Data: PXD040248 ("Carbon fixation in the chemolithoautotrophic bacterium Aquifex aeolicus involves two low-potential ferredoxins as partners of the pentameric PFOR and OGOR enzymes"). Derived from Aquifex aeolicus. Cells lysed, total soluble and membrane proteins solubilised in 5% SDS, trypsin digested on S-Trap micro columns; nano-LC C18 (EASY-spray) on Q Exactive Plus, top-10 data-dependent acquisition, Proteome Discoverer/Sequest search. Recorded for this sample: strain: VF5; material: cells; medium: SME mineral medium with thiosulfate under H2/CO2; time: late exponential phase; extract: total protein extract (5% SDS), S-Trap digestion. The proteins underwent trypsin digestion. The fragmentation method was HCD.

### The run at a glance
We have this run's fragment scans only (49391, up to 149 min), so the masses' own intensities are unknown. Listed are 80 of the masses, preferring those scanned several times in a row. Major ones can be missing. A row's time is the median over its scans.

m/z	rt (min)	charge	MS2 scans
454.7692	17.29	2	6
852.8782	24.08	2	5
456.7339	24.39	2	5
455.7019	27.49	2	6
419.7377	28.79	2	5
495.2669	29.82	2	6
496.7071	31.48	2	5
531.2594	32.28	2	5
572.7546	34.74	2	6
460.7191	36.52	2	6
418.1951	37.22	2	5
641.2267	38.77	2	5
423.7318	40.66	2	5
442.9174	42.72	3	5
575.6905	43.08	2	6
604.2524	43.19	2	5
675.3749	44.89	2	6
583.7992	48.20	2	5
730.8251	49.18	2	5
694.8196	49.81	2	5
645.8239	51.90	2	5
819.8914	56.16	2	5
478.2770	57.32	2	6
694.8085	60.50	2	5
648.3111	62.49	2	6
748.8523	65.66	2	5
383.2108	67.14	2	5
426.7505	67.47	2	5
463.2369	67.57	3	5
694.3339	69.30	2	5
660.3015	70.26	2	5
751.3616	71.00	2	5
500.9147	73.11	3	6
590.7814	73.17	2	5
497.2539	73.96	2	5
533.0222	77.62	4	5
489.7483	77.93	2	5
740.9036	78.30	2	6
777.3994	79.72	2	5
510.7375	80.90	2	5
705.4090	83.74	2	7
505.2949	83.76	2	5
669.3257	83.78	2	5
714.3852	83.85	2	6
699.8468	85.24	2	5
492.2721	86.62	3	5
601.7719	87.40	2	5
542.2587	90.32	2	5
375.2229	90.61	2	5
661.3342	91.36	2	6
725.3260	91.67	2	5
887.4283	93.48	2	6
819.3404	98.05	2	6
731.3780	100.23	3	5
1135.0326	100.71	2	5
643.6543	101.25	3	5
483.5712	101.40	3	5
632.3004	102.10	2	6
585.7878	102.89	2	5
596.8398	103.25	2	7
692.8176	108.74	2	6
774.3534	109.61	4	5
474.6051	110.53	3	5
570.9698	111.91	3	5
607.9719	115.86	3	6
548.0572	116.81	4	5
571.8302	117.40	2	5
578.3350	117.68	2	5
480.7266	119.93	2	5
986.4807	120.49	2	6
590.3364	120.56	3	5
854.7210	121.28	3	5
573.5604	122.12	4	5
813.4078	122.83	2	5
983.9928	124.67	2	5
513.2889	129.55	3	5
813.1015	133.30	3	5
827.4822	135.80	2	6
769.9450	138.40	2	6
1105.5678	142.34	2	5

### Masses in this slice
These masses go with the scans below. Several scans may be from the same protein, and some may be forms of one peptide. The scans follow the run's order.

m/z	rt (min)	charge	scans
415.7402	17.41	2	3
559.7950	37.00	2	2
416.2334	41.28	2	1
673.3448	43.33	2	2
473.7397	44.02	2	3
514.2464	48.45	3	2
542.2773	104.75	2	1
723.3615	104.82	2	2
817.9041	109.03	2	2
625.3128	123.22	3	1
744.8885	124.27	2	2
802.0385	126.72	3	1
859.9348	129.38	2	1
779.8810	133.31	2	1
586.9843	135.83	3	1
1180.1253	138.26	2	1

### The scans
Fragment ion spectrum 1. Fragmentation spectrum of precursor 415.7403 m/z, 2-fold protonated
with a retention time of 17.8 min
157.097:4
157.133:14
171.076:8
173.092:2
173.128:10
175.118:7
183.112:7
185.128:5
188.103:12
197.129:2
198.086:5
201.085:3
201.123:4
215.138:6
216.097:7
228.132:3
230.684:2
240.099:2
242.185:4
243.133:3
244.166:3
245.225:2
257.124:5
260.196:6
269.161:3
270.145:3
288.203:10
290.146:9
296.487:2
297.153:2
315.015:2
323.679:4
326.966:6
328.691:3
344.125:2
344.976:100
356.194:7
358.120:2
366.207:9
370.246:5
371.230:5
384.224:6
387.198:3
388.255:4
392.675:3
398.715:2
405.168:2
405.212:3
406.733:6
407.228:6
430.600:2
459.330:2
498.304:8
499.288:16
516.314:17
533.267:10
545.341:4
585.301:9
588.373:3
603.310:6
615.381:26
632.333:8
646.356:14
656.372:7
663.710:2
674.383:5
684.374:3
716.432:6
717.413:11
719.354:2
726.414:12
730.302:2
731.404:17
Proposed peptide: NTVQQIK
Conf.: near certain, 99%
Competing matches: nothing close
Protein: Ribonucleoside-diphosphate reductase subunit beta (nrdB, O67475)
What each peak is:
188.103  a_2
198.086  b_2-18
216.097  b_2
242.185  y_2-18
260.196  y_2
297.153  b_3-18
356.194  internal VQQ
370.246  y_3-18
371.230  y_3-17
388.255  y_3
406.733  p-18(2+)
407.228  p-17(2+)
498.304  y_4-18
499.288  y_4-17
516.314  y_4
615.381  y_5
656.372  a_6
684.374  b_6
716.432  y_6

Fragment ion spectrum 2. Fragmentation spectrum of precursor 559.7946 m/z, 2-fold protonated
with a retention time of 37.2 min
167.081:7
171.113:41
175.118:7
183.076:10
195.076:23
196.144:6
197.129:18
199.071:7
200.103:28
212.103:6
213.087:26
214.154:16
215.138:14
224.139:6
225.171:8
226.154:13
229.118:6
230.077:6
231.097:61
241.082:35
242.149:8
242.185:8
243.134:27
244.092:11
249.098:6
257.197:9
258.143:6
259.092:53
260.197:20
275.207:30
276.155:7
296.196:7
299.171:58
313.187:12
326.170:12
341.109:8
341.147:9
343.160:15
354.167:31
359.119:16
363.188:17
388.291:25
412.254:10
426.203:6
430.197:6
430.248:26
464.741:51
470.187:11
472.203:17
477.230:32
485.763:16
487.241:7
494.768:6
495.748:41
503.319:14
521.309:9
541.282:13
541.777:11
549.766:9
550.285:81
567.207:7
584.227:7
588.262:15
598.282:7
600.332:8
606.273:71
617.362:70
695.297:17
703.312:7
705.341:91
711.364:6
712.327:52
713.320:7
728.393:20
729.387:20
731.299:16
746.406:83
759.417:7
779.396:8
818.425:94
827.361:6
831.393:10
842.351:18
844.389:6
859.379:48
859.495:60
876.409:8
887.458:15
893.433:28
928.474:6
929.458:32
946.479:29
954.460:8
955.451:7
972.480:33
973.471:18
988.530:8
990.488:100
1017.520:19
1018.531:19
Proposed peptide: KPNEENFIK
Conf.: near certain, 99%
Competing matches: nothing close
Protein: Ribonucleoside-diphosphate reductase subunit beta (nrdB, O67475)
What each peak is:
226.154  b_2
242.185  y_2-18
260.197  y_2
341.147  internal PNE
430.197  b_7(2+)
470.187  internal PNEE
487.241  y_8-17(2+)
495.748  y_8(2+)
521.309  y_4
584.227  internal PNEEN
598.282  b_5
695.297  b_6-17
712.327  b_6
731.299  internal PNEENF
779.396  y_6
876.409  y_7-17
893.433  y_7
954.460  b_8-18
955.451  b_8-17
972.480  b_8
973.471  y_8-17
990.488  y_8
Further peaks fit a co-eluting peptide: VAQLVENSEK [z=2] - b_2 171.113, y_2 276.155, b_3 299.171, y_3 363.188, b_4 412.254, y_4 477.230, y_5 606.273, y_6 705.341, y_7 818.425, y_8 946.479, y_9 1017.520

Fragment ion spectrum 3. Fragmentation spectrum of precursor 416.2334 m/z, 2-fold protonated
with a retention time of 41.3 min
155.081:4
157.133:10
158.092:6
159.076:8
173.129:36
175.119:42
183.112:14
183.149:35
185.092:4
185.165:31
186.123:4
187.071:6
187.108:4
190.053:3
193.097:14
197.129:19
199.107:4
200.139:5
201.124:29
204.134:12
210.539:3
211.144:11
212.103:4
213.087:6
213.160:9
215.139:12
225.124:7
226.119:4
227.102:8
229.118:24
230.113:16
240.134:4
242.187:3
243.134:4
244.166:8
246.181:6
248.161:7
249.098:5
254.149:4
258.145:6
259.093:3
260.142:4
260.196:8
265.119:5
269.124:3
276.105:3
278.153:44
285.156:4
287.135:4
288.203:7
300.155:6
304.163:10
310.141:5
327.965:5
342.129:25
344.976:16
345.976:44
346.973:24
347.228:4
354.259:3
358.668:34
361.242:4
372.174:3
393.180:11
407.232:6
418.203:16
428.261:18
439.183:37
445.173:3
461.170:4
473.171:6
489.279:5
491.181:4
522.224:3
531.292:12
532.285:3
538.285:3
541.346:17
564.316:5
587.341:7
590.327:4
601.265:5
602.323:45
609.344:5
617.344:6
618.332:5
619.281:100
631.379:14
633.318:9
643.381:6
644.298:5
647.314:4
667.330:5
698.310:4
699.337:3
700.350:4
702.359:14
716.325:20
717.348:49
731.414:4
Proposed peptide: unassigned

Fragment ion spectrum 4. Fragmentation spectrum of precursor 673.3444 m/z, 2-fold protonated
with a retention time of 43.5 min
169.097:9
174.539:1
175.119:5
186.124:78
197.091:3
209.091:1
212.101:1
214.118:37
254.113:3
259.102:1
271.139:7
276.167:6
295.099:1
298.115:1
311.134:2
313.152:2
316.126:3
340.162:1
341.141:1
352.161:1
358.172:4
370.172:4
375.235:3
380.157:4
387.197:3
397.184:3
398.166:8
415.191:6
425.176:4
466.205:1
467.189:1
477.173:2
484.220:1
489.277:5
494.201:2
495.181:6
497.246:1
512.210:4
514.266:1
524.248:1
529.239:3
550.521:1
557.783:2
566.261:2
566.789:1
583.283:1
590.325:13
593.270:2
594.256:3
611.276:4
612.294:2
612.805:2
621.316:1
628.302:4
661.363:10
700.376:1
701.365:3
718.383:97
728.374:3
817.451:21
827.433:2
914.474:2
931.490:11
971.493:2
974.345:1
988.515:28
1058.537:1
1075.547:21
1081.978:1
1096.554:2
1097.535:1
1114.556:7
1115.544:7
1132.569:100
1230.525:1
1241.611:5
Proposed peptide: NVGSGNVGATNVTR
Conf.: near certain, 99%
Competing matches: nothing close
Protein: Glycerol-3-phosphate acyltransferase (plsY, O66905)
What each peak is:
175.119  y_1
186.124  a_2
197.091  b_2-17
214.118  b_2
254.113  b_3-17
259.102  internal SGN
271.139  b_3
276.167  y_2
316.126  internal GSGN
340.162  b_4-18
341.141  b_4-17
358.172  b_4
375.235  y_3
387.197  a_5
397.184  b_5-18
398.166  b_5-17
415.191  b_5
489.277  y_4
512.210  b_6-17
529.239  b_6
557.783  y_12-18(2+)
566.789  y_12(2+)
590.325  y_5
611.276  b_7-17
628.302  b_7
661.363  y_6
700.376  y_7-18
718.383  y_7
817.451  y_8
914.474  y_9-17
931.490  y_9
971.493  y_10-17
988.515  y_10
1075.547  y_11
1114.556  y_12-18
1115.544  y_12-17
1132.569  y_12

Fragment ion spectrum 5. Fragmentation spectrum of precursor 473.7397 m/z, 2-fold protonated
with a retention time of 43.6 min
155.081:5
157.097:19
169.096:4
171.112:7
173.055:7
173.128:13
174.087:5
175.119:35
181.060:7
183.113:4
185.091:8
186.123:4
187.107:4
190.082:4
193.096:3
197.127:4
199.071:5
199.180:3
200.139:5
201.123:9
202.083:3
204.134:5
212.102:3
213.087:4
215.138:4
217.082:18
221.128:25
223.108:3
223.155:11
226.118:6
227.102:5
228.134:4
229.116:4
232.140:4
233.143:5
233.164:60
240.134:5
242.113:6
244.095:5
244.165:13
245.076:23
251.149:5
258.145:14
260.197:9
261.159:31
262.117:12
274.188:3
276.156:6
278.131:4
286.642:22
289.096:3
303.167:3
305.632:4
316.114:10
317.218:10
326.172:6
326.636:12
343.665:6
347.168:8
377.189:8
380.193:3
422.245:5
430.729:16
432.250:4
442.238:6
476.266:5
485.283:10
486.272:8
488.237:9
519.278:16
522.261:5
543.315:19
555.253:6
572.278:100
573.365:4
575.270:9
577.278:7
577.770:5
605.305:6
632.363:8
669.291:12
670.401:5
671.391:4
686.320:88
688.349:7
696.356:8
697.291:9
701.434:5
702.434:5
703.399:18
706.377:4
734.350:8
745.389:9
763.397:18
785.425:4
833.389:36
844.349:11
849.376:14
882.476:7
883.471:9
Proposed peptide: IFNPQGDR
Conf.: near certain, 98%
Competing matches: nothing close
Protein: Ribonucleoside-diphosphate reductase subunit beta (nrdB, O67475)
What each peak is:
175.119  y_1
233.164  a_2
261.159  b_2
278.131  y_5-17(2+)
286.642  y_5(2+)
343.665  y_6(2+)
347.168  y_3
555.253  y_5-17
572.278  y_5
669.291  y_6-17
686.320  y_6
833.389  y_7

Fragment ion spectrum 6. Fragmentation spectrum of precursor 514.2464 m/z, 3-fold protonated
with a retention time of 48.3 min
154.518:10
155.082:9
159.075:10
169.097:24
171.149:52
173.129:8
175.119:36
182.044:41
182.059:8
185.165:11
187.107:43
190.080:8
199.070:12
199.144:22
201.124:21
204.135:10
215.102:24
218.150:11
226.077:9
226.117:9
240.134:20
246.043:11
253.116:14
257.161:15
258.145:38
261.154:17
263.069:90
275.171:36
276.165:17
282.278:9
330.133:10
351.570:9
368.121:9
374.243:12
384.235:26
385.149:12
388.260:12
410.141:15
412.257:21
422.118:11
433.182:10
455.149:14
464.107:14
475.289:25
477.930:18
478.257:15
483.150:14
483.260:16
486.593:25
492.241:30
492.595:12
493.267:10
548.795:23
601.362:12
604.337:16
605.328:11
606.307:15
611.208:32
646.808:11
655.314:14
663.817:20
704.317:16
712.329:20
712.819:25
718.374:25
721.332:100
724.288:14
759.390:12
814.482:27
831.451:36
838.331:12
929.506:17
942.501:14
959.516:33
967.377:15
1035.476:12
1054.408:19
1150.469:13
Proposed peptide: VDDDHQLNESLQK
Conf.: near certain, 99%
Competing matches: nothing close
Protein: Serine aminopeptidase S33 domain-containing protein (aq_1571, O67515)
What each peak is:
187.107  a_2
215.102  b_2
257.161  y_2-18
258.145  y_2-17
275.171  y_2
330.133  b_3
368.121  internal DDH
388.260  y_3
475.289  y_4
483.150  internal DDDH
548.795  y_9(2+)
604.337  y_5
606.307  y_10(2+)
655.314  y_11-17(2+)
663.817  y_11(2+)
712.329  y_12-18(2+)
712.819  y_12-17(2+)
718.374  y_6
721.332  y_12(2+)
831.451  y_7
942.501  y_8-17
959.516  y_8

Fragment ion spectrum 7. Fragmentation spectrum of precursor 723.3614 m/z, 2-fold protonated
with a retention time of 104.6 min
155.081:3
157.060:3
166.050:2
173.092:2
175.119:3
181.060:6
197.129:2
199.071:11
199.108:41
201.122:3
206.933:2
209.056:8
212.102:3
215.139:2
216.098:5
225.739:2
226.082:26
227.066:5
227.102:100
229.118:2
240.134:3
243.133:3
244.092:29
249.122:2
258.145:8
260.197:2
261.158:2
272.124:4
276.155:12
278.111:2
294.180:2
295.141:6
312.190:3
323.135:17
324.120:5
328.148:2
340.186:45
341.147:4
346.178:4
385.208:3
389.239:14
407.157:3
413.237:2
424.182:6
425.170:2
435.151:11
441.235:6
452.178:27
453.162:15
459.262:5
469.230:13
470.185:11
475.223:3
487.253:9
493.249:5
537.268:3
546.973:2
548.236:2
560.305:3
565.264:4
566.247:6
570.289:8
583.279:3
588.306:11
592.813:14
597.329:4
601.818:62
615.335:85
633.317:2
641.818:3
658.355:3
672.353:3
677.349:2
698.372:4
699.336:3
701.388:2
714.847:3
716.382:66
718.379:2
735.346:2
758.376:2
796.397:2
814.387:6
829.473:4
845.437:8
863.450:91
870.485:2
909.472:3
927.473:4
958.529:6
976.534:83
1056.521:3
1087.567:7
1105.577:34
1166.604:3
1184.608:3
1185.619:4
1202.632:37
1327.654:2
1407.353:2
Proposed peptide: ENPELFTPEIEK
Conf.: near certain, 99%
Competing matches: nothing close
Protein: Ribonucleoside-diphosphate reductase subunit beta (nrdB, O67475)
What each peak is:
199.108  internal TP
212.102  internal NP
215.139  internal EL-28
216.098  a_2
226.082  b_2-18
227.066  b_2-17
227.102  internal PE
243.133  internal EL
244.092  b_2
249.122  internal FT
258.145  y_2-18
261.158  internal LF
276.155  y_2
323.135  b_3-18
324.120  b_3-17
328.148  internal TPE
340.186  internal PEL
341.147  b_3
346.178  internal FTP
389.239  y_3
441.235  internal TPEI
452.178  b_4-18
453.162  b_4-17
459.262  internal LFTP
469.230  internal PEIE
470.185  b_4
487.253  internal PELF
565.264  b_5-18
566.247  b_5-17
588.306  internal PELFT
592.813  y_10-18(2+)
597.329  y_5-18
601.818  y_10(2+)
615.335  y_5
698.372  y_6-18
714.847  p-17(2+)
716.382  y_6
845.437  y_7-18
863.450  y_7
958.529  y_8-18
976.534  y_8
1087.567  y_9-18
1105.577  y_9
1184.608  y_10-18
1185.619  y_10-18 iso1
1202.632  y_10

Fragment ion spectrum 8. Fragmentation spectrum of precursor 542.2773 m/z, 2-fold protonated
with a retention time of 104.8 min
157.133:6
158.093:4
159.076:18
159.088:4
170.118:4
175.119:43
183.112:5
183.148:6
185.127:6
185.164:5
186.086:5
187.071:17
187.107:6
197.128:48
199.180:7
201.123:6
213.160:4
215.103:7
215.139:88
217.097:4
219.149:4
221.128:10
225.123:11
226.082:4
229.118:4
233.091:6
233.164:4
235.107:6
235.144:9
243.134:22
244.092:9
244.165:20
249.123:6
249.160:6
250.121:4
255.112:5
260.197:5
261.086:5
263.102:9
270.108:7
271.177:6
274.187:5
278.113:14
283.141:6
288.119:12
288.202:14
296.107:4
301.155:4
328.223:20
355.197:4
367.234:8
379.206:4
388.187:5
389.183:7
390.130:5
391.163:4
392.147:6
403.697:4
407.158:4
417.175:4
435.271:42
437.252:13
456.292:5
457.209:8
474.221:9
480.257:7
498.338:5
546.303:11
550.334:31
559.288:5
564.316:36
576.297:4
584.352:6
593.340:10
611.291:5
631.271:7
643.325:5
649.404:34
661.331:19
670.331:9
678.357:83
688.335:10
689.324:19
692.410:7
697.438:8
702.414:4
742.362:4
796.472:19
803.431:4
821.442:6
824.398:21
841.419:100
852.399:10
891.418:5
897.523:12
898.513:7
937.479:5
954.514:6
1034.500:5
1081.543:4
Proposed peptide: ELYNEFIR
Conf.: near certain, 99%
Competing matches: nothing close
Protein: Ribonucleoside-diphosphate reductase subunit beta (nrdB, O67475)
What each peak is:
158.093  y_1-17
175.119  y_1
215.139  a_2
225.123  b_2-18
226.082  internal NE-18
243.134  b_2
244.092  internal NE
250.121  internal YN-28
271.177  y_2-17
278.113  internal YN
288.202  y_2
388.187  b_3-18
391.163  internal NEF
407.158  internal YNE
435.271  y_3
546.303  y_4-18
564.316  y_4
631.271  b_5-18
661.331  y_5-17
678.357  y_5
824.398  y_6-17
841.419  y_6
891.418  b_7-18
937.479  y_7-17

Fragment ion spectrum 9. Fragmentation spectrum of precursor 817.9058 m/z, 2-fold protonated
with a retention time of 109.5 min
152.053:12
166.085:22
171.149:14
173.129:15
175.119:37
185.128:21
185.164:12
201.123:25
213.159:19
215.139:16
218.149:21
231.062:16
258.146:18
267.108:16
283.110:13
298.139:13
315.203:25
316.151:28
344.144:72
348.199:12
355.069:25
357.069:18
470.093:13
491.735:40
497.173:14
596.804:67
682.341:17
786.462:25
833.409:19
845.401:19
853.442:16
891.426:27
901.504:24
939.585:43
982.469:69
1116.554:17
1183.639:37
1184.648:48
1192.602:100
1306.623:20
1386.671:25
Proposed peptide: DDIVPIHYSETFAK
Conf.: near certain, 99%
Competing matches: nothing close
Protein: Serine aminopeptidase S33 domain-containing protein (aq_1571, O67515)
What each peak is:
185.164  internal IV-28
201.123  y_2-17
213.159  internal IV
218.149  y_2
231.062  b_2
316.151  a_3
344.144  b_3
491.735  y_8(2+)
596.804  y_10(2+)
682.341  y_6
845.401  y_7
982.469  y_8
1192.602  y_10

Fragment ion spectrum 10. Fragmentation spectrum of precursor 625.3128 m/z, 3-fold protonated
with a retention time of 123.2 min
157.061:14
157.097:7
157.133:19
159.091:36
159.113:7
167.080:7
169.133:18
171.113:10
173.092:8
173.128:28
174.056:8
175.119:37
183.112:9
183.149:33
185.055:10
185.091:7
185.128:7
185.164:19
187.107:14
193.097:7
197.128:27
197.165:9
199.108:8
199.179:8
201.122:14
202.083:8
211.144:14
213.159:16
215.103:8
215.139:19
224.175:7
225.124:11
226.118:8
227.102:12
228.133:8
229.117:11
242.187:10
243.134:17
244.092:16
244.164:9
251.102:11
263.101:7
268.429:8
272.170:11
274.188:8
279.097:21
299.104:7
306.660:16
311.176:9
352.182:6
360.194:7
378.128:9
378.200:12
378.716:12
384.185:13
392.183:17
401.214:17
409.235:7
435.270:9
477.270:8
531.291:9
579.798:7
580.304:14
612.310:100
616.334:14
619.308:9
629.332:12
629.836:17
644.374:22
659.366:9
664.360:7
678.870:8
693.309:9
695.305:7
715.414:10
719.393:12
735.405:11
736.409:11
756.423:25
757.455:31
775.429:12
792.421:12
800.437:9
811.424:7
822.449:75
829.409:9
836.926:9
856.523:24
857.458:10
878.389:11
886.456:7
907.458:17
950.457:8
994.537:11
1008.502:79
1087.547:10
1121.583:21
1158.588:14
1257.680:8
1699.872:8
Proposed peptide: SNWEVVATEGHEFIVR picked at isotope +1
Conf.: very likely, 90%
Competing matches: nothing close
Protein: Ribonucleoside-diphosphate reductase subunit beta (nrdB, O67475)
What each peak is:
159.091  imm W
175.119  y_1
185.055  b_2-17
202.083  b_2
274.188  y_2
579.798  y_10(2+)
580.304  y_10(2+) iso1
619.308  p-17(3+)
629.332  y_11(2+)
629.836  y_11(2+) iso1
678.870  y_12(2+)
800.437  y_6
857.458  y_7
1087.547  y_9
1158.588  y_10
1257.680  y_11

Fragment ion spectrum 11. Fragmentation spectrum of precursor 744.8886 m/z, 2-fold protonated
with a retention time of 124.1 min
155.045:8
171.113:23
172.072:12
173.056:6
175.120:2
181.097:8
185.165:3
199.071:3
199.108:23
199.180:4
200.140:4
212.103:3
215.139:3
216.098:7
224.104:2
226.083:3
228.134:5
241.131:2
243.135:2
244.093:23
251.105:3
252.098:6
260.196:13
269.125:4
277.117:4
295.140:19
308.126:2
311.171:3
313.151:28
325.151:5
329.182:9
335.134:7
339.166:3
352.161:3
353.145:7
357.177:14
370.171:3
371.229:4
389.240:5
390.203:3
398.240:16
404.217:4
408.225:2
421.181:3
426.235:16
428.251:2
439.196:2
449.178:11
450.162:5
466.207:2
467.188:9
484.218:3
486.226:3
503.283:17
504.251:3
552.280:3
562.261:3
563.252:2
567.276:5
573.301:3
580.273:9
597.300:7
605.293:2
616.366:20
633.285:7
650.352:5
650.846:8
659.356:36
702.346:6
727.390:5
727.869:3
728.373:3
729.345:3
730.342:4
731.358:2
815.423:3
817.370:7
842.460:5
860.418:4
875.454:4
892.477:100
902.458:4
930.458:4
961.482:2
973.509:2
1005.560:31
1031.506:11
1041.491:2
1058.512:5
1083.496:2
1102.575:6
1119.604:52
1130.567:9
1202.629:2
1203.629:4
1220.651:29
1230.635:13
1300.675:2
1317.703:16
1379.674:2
Proposed peptide: GNPTNIFELNEIK
Conf.: near certain, 99%
Competing matches: nothing close
Protein: Ribonucleoside-diphosphate reductase subunit beta (nrdB, O67475)
What each peak is:
155.045  b_2-17
171.113  internal PT-28
172.072  b_2
181.097  internal PT-18
199.108  internal PT
200.140  internal NI-28
212.103  internal NP
215.139  internal EL-28
216.098  internal TN
226.083  internal NE-18
228.134  internal NI
241.131  a_3
243.135  internal EL
244.093  internal NE
252.098  b_3-17
260.196  y_2
269.125  b_3
277.117  internal FE
295.140  internal NPT-18
311.171  internal TNI-18
313.151  internal NPT
329.182  internal TNI
339.166  internal ELN-18
352.161  b_4-18
353.145  b_4-17
357.177  internal ELN
370.171  b_4
371.229  y_3-18
389.240  y_3
390.203  internal IFE
426.235  internal PTNI
466.207  b_5-18
467.188  b_5-17
484.218  b_5
503.283  y_4
573.301  internal PTNIF
580.273  b_6-17
597.300  b_6
616.366  y_5
650.352  y_11-18(2+)
650.846  y_11-17(2+)
659.356  y_11(2+)
702.346  internal PTNIFE
875.454  y_7-17
892.477  y_7
1005.560  y_8
1102.575  y_9-17
1119.604  y_9
1203.629  y_10-17
1220.651  y_10
1300.675  y_11-17
1317.703  y_11

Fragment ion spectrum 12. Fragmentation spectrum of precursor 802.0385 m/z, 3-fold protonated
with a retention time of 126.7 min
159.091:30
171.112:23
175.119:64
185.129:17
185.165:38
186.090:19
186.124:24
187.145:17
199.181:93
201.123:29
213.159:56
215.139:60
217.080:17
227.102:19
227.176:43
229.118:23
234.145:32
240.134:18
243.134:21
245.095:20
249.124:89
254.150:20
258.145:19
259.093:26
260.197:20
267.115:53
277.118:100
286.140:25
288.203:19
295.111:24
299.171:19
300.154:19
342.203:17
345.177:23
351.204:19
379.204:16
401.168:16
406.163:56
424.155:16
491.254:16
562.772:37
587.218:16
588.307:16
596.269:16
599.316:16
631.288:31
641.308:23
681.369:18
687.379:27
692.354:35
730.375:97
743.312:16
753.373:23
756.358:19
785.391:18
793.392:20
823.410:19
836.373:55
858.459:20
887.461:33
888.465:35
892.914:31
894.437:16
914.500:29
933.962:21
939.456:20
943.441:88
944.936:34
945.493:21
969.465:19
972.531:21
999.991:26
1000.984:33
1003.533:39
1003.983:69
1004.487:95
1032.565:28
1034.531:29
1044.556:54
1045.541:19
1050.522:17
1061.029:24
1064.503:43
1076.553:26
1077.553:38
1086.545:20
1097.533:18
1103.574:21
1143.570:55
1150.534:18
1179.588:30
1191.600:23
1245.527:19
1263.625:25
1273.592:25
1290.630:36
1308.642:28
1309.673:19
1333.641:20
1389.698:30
Proposed peptide: FEEITLC[Carbamidomethyl]GSSHGGYIAMNYVR
Conf.: near certain, 99%
Competing matches: nothing close
Protein: Serine aminopeptidase S33 domain-containing protein (aq_1571, O67515)
What each peak is:
175.119  y_1
249.124  a_2
277.118  b_2
406.163  b_3
631.288  b_11(2+)
753.373  y_6
756.358  y_14(2+)
836.373  y_15(2+)
892.914  y_16(2+)
943.441  y_17(2+)
999.991  y_18(2+)
1064.503  y_19(2+)
1086.545  y_9
1143.570  y_10

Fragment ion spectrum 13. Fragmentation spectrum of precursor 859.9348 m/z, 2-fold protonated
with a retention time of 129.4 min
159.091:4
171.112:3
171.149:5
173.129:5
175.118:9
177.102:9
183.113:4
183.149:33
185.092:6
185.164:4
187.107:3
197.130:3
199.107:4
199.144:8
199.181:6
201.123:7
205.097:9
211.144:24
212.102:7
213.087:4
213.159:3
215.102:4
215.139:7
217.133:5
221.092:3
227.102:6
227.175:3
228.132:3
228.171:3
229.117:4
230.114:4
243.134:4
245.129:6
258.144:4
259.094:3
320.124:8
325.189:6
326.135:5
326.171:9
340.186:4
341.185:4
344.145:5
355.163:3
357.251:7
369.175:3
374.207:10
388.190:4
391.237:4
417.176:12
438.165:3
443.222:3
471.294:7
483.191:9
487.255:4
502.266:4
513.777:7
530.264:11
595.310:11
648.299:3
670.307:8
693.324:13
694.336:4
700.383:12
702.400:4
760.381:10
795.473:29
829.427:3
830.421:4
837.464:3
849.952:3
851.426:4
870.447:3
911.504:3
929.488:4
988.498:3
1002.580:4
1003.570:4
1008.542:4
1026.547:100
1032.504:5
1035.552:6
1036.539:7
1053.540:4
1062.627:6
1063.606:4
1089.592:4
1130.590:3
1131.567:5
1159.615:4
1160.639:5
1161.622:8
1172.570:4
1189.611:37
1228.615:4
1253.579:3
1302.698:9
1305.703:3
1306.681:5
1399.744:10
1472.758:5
Proposed peptide: GFDPIYPEVTENPLK
Conf.: near certain, 99%
Competing matches: nothing close
Protein: Ribonucleoside-diphosphate reductase subunit beta (nrdB, O67475)
What each peak is:
177.102  a_2
205.097  b_2
320.124  b_3
325.189  internal NPL
326.171  internal DPI
357.251  y_3
374.207  internal PIY
417.176  b_4
471.294  y_4
502.266  a_5
513.777  y_9(2+)
530.264  b_5
595.310  y_10(2+)
670.307  internal PEVTEN
693.324  b_6
700.383  y_12(2+)
851.426  p-17(2+)
929.488  y_8
1008.542  y_9-18
1026.547  y_9
1172.570  y_10-17
1189.611  y_10
1302.698  y_11
1399.744  y_12

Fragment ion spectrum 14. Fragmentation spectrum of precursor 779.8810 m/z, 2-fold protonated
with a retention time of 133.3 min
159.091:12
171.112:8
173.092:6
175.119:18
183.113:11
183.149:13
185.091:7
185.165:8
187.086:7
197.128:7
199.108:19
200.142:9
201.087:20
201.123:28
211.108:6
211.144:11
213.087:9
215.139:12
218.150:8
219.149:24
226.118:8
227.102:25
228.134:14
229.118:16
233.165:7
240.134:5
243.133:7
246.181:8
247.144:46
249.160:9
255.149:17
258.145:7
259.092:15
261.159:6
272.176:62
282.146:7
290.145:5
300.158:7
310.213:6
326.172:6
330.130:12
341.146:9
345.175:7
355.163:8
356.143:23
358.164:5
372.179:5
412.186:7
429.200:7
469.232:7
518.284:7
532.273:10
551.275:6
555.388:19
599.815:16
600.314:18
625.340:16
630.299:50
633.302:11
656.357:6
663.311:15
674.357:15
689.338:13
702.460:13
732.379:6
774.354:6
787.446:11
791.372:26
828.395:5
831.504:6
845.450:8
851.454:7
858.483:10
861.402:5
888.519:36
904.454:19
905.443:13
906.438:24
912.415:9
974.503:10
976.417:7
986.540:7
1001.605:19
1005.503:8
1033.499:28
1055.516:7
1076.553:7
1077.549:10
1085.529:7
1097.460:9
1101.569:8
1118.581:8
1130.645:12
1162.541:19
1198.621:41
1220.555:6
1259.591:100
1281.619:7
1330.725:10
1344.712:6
Proposed peptide: WIPEEIQMLEDR
Conf.: near certain, 99%
Competing matches: nothing close
Protein: Ribonucleoside-diphosphate reductase subunit beta (nrdB, O67475)
What each peak is:
159.091  imm W
175.119  y_1
272.176  a_2
290.145  y_2
356.143  internal PEE
372.179  internal EEI
469.232  internal IPEE
532.273  y_4
630.299  y_10(2+)
663.311  y_5
791.372  y_6
904.454  y_7
1033.499  y_8
1162.541  y_9
1259.591  y_10

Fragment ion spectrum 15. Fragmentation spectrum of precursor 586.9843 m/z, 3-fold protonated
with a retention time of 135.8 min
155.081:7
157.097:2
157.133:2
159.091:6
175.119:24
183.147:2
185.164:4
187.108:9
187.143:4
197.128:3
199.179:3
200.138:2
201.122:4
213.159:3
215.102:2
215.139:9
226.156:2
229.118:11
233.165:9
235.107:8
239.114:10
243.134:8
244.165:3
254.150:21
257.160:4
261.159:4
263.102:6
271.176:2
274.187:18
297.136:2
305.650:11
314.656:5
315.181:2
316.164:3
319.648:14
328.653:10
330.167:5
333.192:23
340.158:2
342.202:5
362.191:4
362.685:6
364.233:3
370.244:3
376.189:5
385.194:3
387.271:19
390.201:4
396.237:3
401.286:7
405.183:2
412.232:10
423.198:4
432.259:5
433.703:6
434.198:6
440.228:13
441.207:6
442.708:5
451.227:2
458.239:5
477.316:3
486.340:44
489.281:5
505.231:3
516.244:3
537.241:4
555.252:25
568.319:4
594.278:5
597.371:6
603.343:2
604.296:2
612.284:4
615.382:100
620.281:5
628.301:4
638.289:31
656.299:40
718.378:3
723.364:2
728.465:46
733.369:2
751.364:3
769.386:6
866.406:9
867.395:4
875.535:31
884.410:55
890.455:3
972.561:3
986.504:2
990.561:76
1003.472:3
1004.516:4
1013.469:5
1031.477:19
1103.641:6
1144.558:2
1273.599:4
Proposed peptide: HTTTNTLDFLEVLVR
Conf.: near certain, 99%
Competing matches: nothing close
Protein: Serine aminopeptidase S33 domain-containing protein (aq_1571, O67515)
What each peak is:
175.119  y_1
185.164  internal VL-28
187.143  internal TL-28
197.128  internal TL-18
201.122  internal LD-28
213.159  internal VL
215.139  internal TL
229.118  internal LD
233.165  internal FL-28
235.107  internal DF-28
239.114  b_2
243.134  internal LE
257.160  y_2-17
261.159  internal FL
263.102  internal DF
274.187  y_2
319.648  b_6-18(2+)
328.653  b_6(2+)
330.167  internal TLD
340.158  b_3
342.202  internal LEV
370.244  y_3-17
376.189  b_7-18(2+)
385.194  b_7(2+)
387.271  y_3
390.201  internal FLE
423.198  b_4-18
433.703  b_8-18(2+)
434.198  b_8-17(2+)
441.207  b_4
442.708  b_8(2+)
486.340  y_4
505.231  internal DFLE
516.244  b_9(2+)
537.241  b_5-18
555.252  b_5
597.371  y_5-18
615.382  y_5
628.301  b_11-18(2+)
638.289  b_6-18
656.299  b_6
728.465  y_6
751.364  b_7-18
769.386  b_7
866.406  b_8-18
875.535  y_7
884.410  b_8
990.561  y_8
1013.469  b_9-18
1031.477  b_9
1103.641  y_9
1144.558  b_10
1273.599  b_11

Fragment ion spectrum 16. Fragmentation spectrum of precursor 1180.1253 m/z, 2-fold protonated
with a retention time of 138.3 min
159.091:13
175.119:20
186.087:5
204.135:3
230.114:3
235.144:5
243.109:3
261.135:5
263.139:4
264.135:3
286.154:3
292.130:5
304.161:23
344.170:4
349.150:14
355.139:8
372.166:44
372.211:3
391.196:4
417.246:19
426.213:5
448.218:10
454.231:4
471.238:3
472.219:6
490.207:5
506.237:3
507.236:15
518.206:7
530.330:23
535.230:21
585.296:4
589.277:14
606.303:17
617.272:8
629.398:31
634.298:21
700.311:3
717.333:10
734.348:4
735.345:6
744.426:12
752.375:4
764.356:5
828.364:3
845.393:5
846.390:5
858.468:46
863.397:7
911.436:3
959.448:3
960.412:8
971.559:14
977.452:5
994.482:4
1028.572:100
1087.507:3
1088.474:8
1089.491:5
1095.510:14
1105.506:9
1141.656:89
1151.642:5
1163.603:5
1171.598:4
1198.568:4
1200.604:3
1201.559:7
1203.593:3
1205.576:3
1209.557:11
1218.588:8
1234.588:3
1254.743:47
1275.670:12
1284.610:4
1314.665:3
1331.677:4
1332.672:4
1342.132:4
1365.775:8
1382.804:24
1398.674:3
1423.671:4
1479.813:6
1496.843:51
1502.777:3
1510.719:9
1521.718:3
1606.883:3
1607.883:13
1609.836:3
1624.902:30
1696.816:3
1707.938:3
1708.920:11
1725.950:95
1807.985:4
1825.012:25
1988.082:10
Proposed peptide: WGQYVTQNQILGINDVLIER
Conf.: near certain, 99%
Competing matches: nothing close
Protein: Ribonucleoside-diphosphate reductase subunit beta (nrdB, O67475)
What each peak is:
159.091  imm W
175.119  y_1
186.087  internal GQ
230.114  internal TQ
235.144  internal YV-28
243.109  internal QN
263.139  internal YV
264.135  internal QY-28
286.154  y_2-18
292.130  internal QY
304.161  y_2
344.170  a_3
349.150  internal GQY
355.139  b_3-17
372.166  b_3
391.196  internal QYV
417.246  y_3
448.218  internal GQYV
507.236  a_4
518.206  b_4-17
530.330  y_4
535.230  b_4
606.303  a_5
617.272  b_5-17
629.398  y_5
634.298  b_5
717.333  b_6-18
735.345  b_6
744.426  y_6
845.393  b_7-18
846.390  b_7-18 iso1
858.468  y_7
863.397  b_7
960.412  b_8-17
971.559  y_8
977.452  b_8
1028.572  y_9
1088.474  b_9-17
1105.506  b_9
1141.656  y_10
1201.559  b_10-17
1218.588  b_10
1254.743  y_11
1331.677  b_11
1332.672  b_11 iso1
1365.775  y_12-17
1382.804  y_12
1479.813  y_13-17
1496.843  y_13
1606.883  y_14-18
1607.883  y_14-17
1624.902  y_14
1707.938  y_15-18
1708.920  y_15-17
1725.950  y_15
1807.985  y_16-17
1825.012  y_16
1988.082  y_17

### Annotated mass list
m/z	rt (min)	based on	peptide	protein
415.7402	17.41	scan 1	NTVQQIK	nrdB
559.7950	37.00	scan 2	KPNEENFIK	nrdB
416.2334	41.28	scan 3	not assigned	-
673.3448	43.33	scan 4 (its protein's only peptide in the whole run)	NVGSGNVGATNVTR	plsY (rests on one peptide)
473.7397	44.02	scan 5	IFNPQGDR	nrdB
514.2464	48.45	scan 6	VDDDHQLNESLQK	Serine aminopeptidase S33 domain-containing protein (O67515)
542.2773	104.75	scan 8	ELYNEFIR	nrdB
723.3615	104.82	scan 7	ENPELFTPEIEK	nrdB
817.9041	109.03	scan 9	DDIVPIHYSETFAK	Serine aminopeptidase S33 domain-containing protein (O67515)
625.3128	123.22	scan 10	SNWEVVATEGHEFIVR picked at isotope +1	nrdB
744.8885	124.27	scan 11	GNPTNIFELNEIK	nrdB
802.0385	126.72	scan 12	FEEITLC[Carbamidomethyl]GSSHGGYIAMNYVR	Serine aminopeptidase S33 domain-containing protein (O67515)
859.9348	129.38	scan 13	GFDPIYPEVTENPLK	nrdB
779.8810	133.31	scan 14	WIPEEIQMLEDR	nrdB
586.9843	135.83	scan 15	HTTTNTLDFLEVLVR	Serine aminopeptidase S33 domain-containing protein (O67515)
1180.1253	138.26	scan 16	WGQYVTQNQILGINDVLIER	nrdB

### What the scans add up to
- Scans 1, 2, 5, 7, 8, 10, 11, 13, 14 and 16: 10 peptides of Ribonucleoside-diphosphate reductase subunit beta (nrdB, O67475). These scans cover residues 14-21, 31-43, 60-71, 169-185, 216-222, 290-305, 591-602, 618-637 and 651-665 of its 696 residues.
- Scans 6, 9, 12 and 15: 4 peptides of Serine aminopeptidase S33 domain-containing protein (aq_1571, O67515). These scans cover residues 53-67, 73-93, 185-198 and 208-220 of its 226 residues.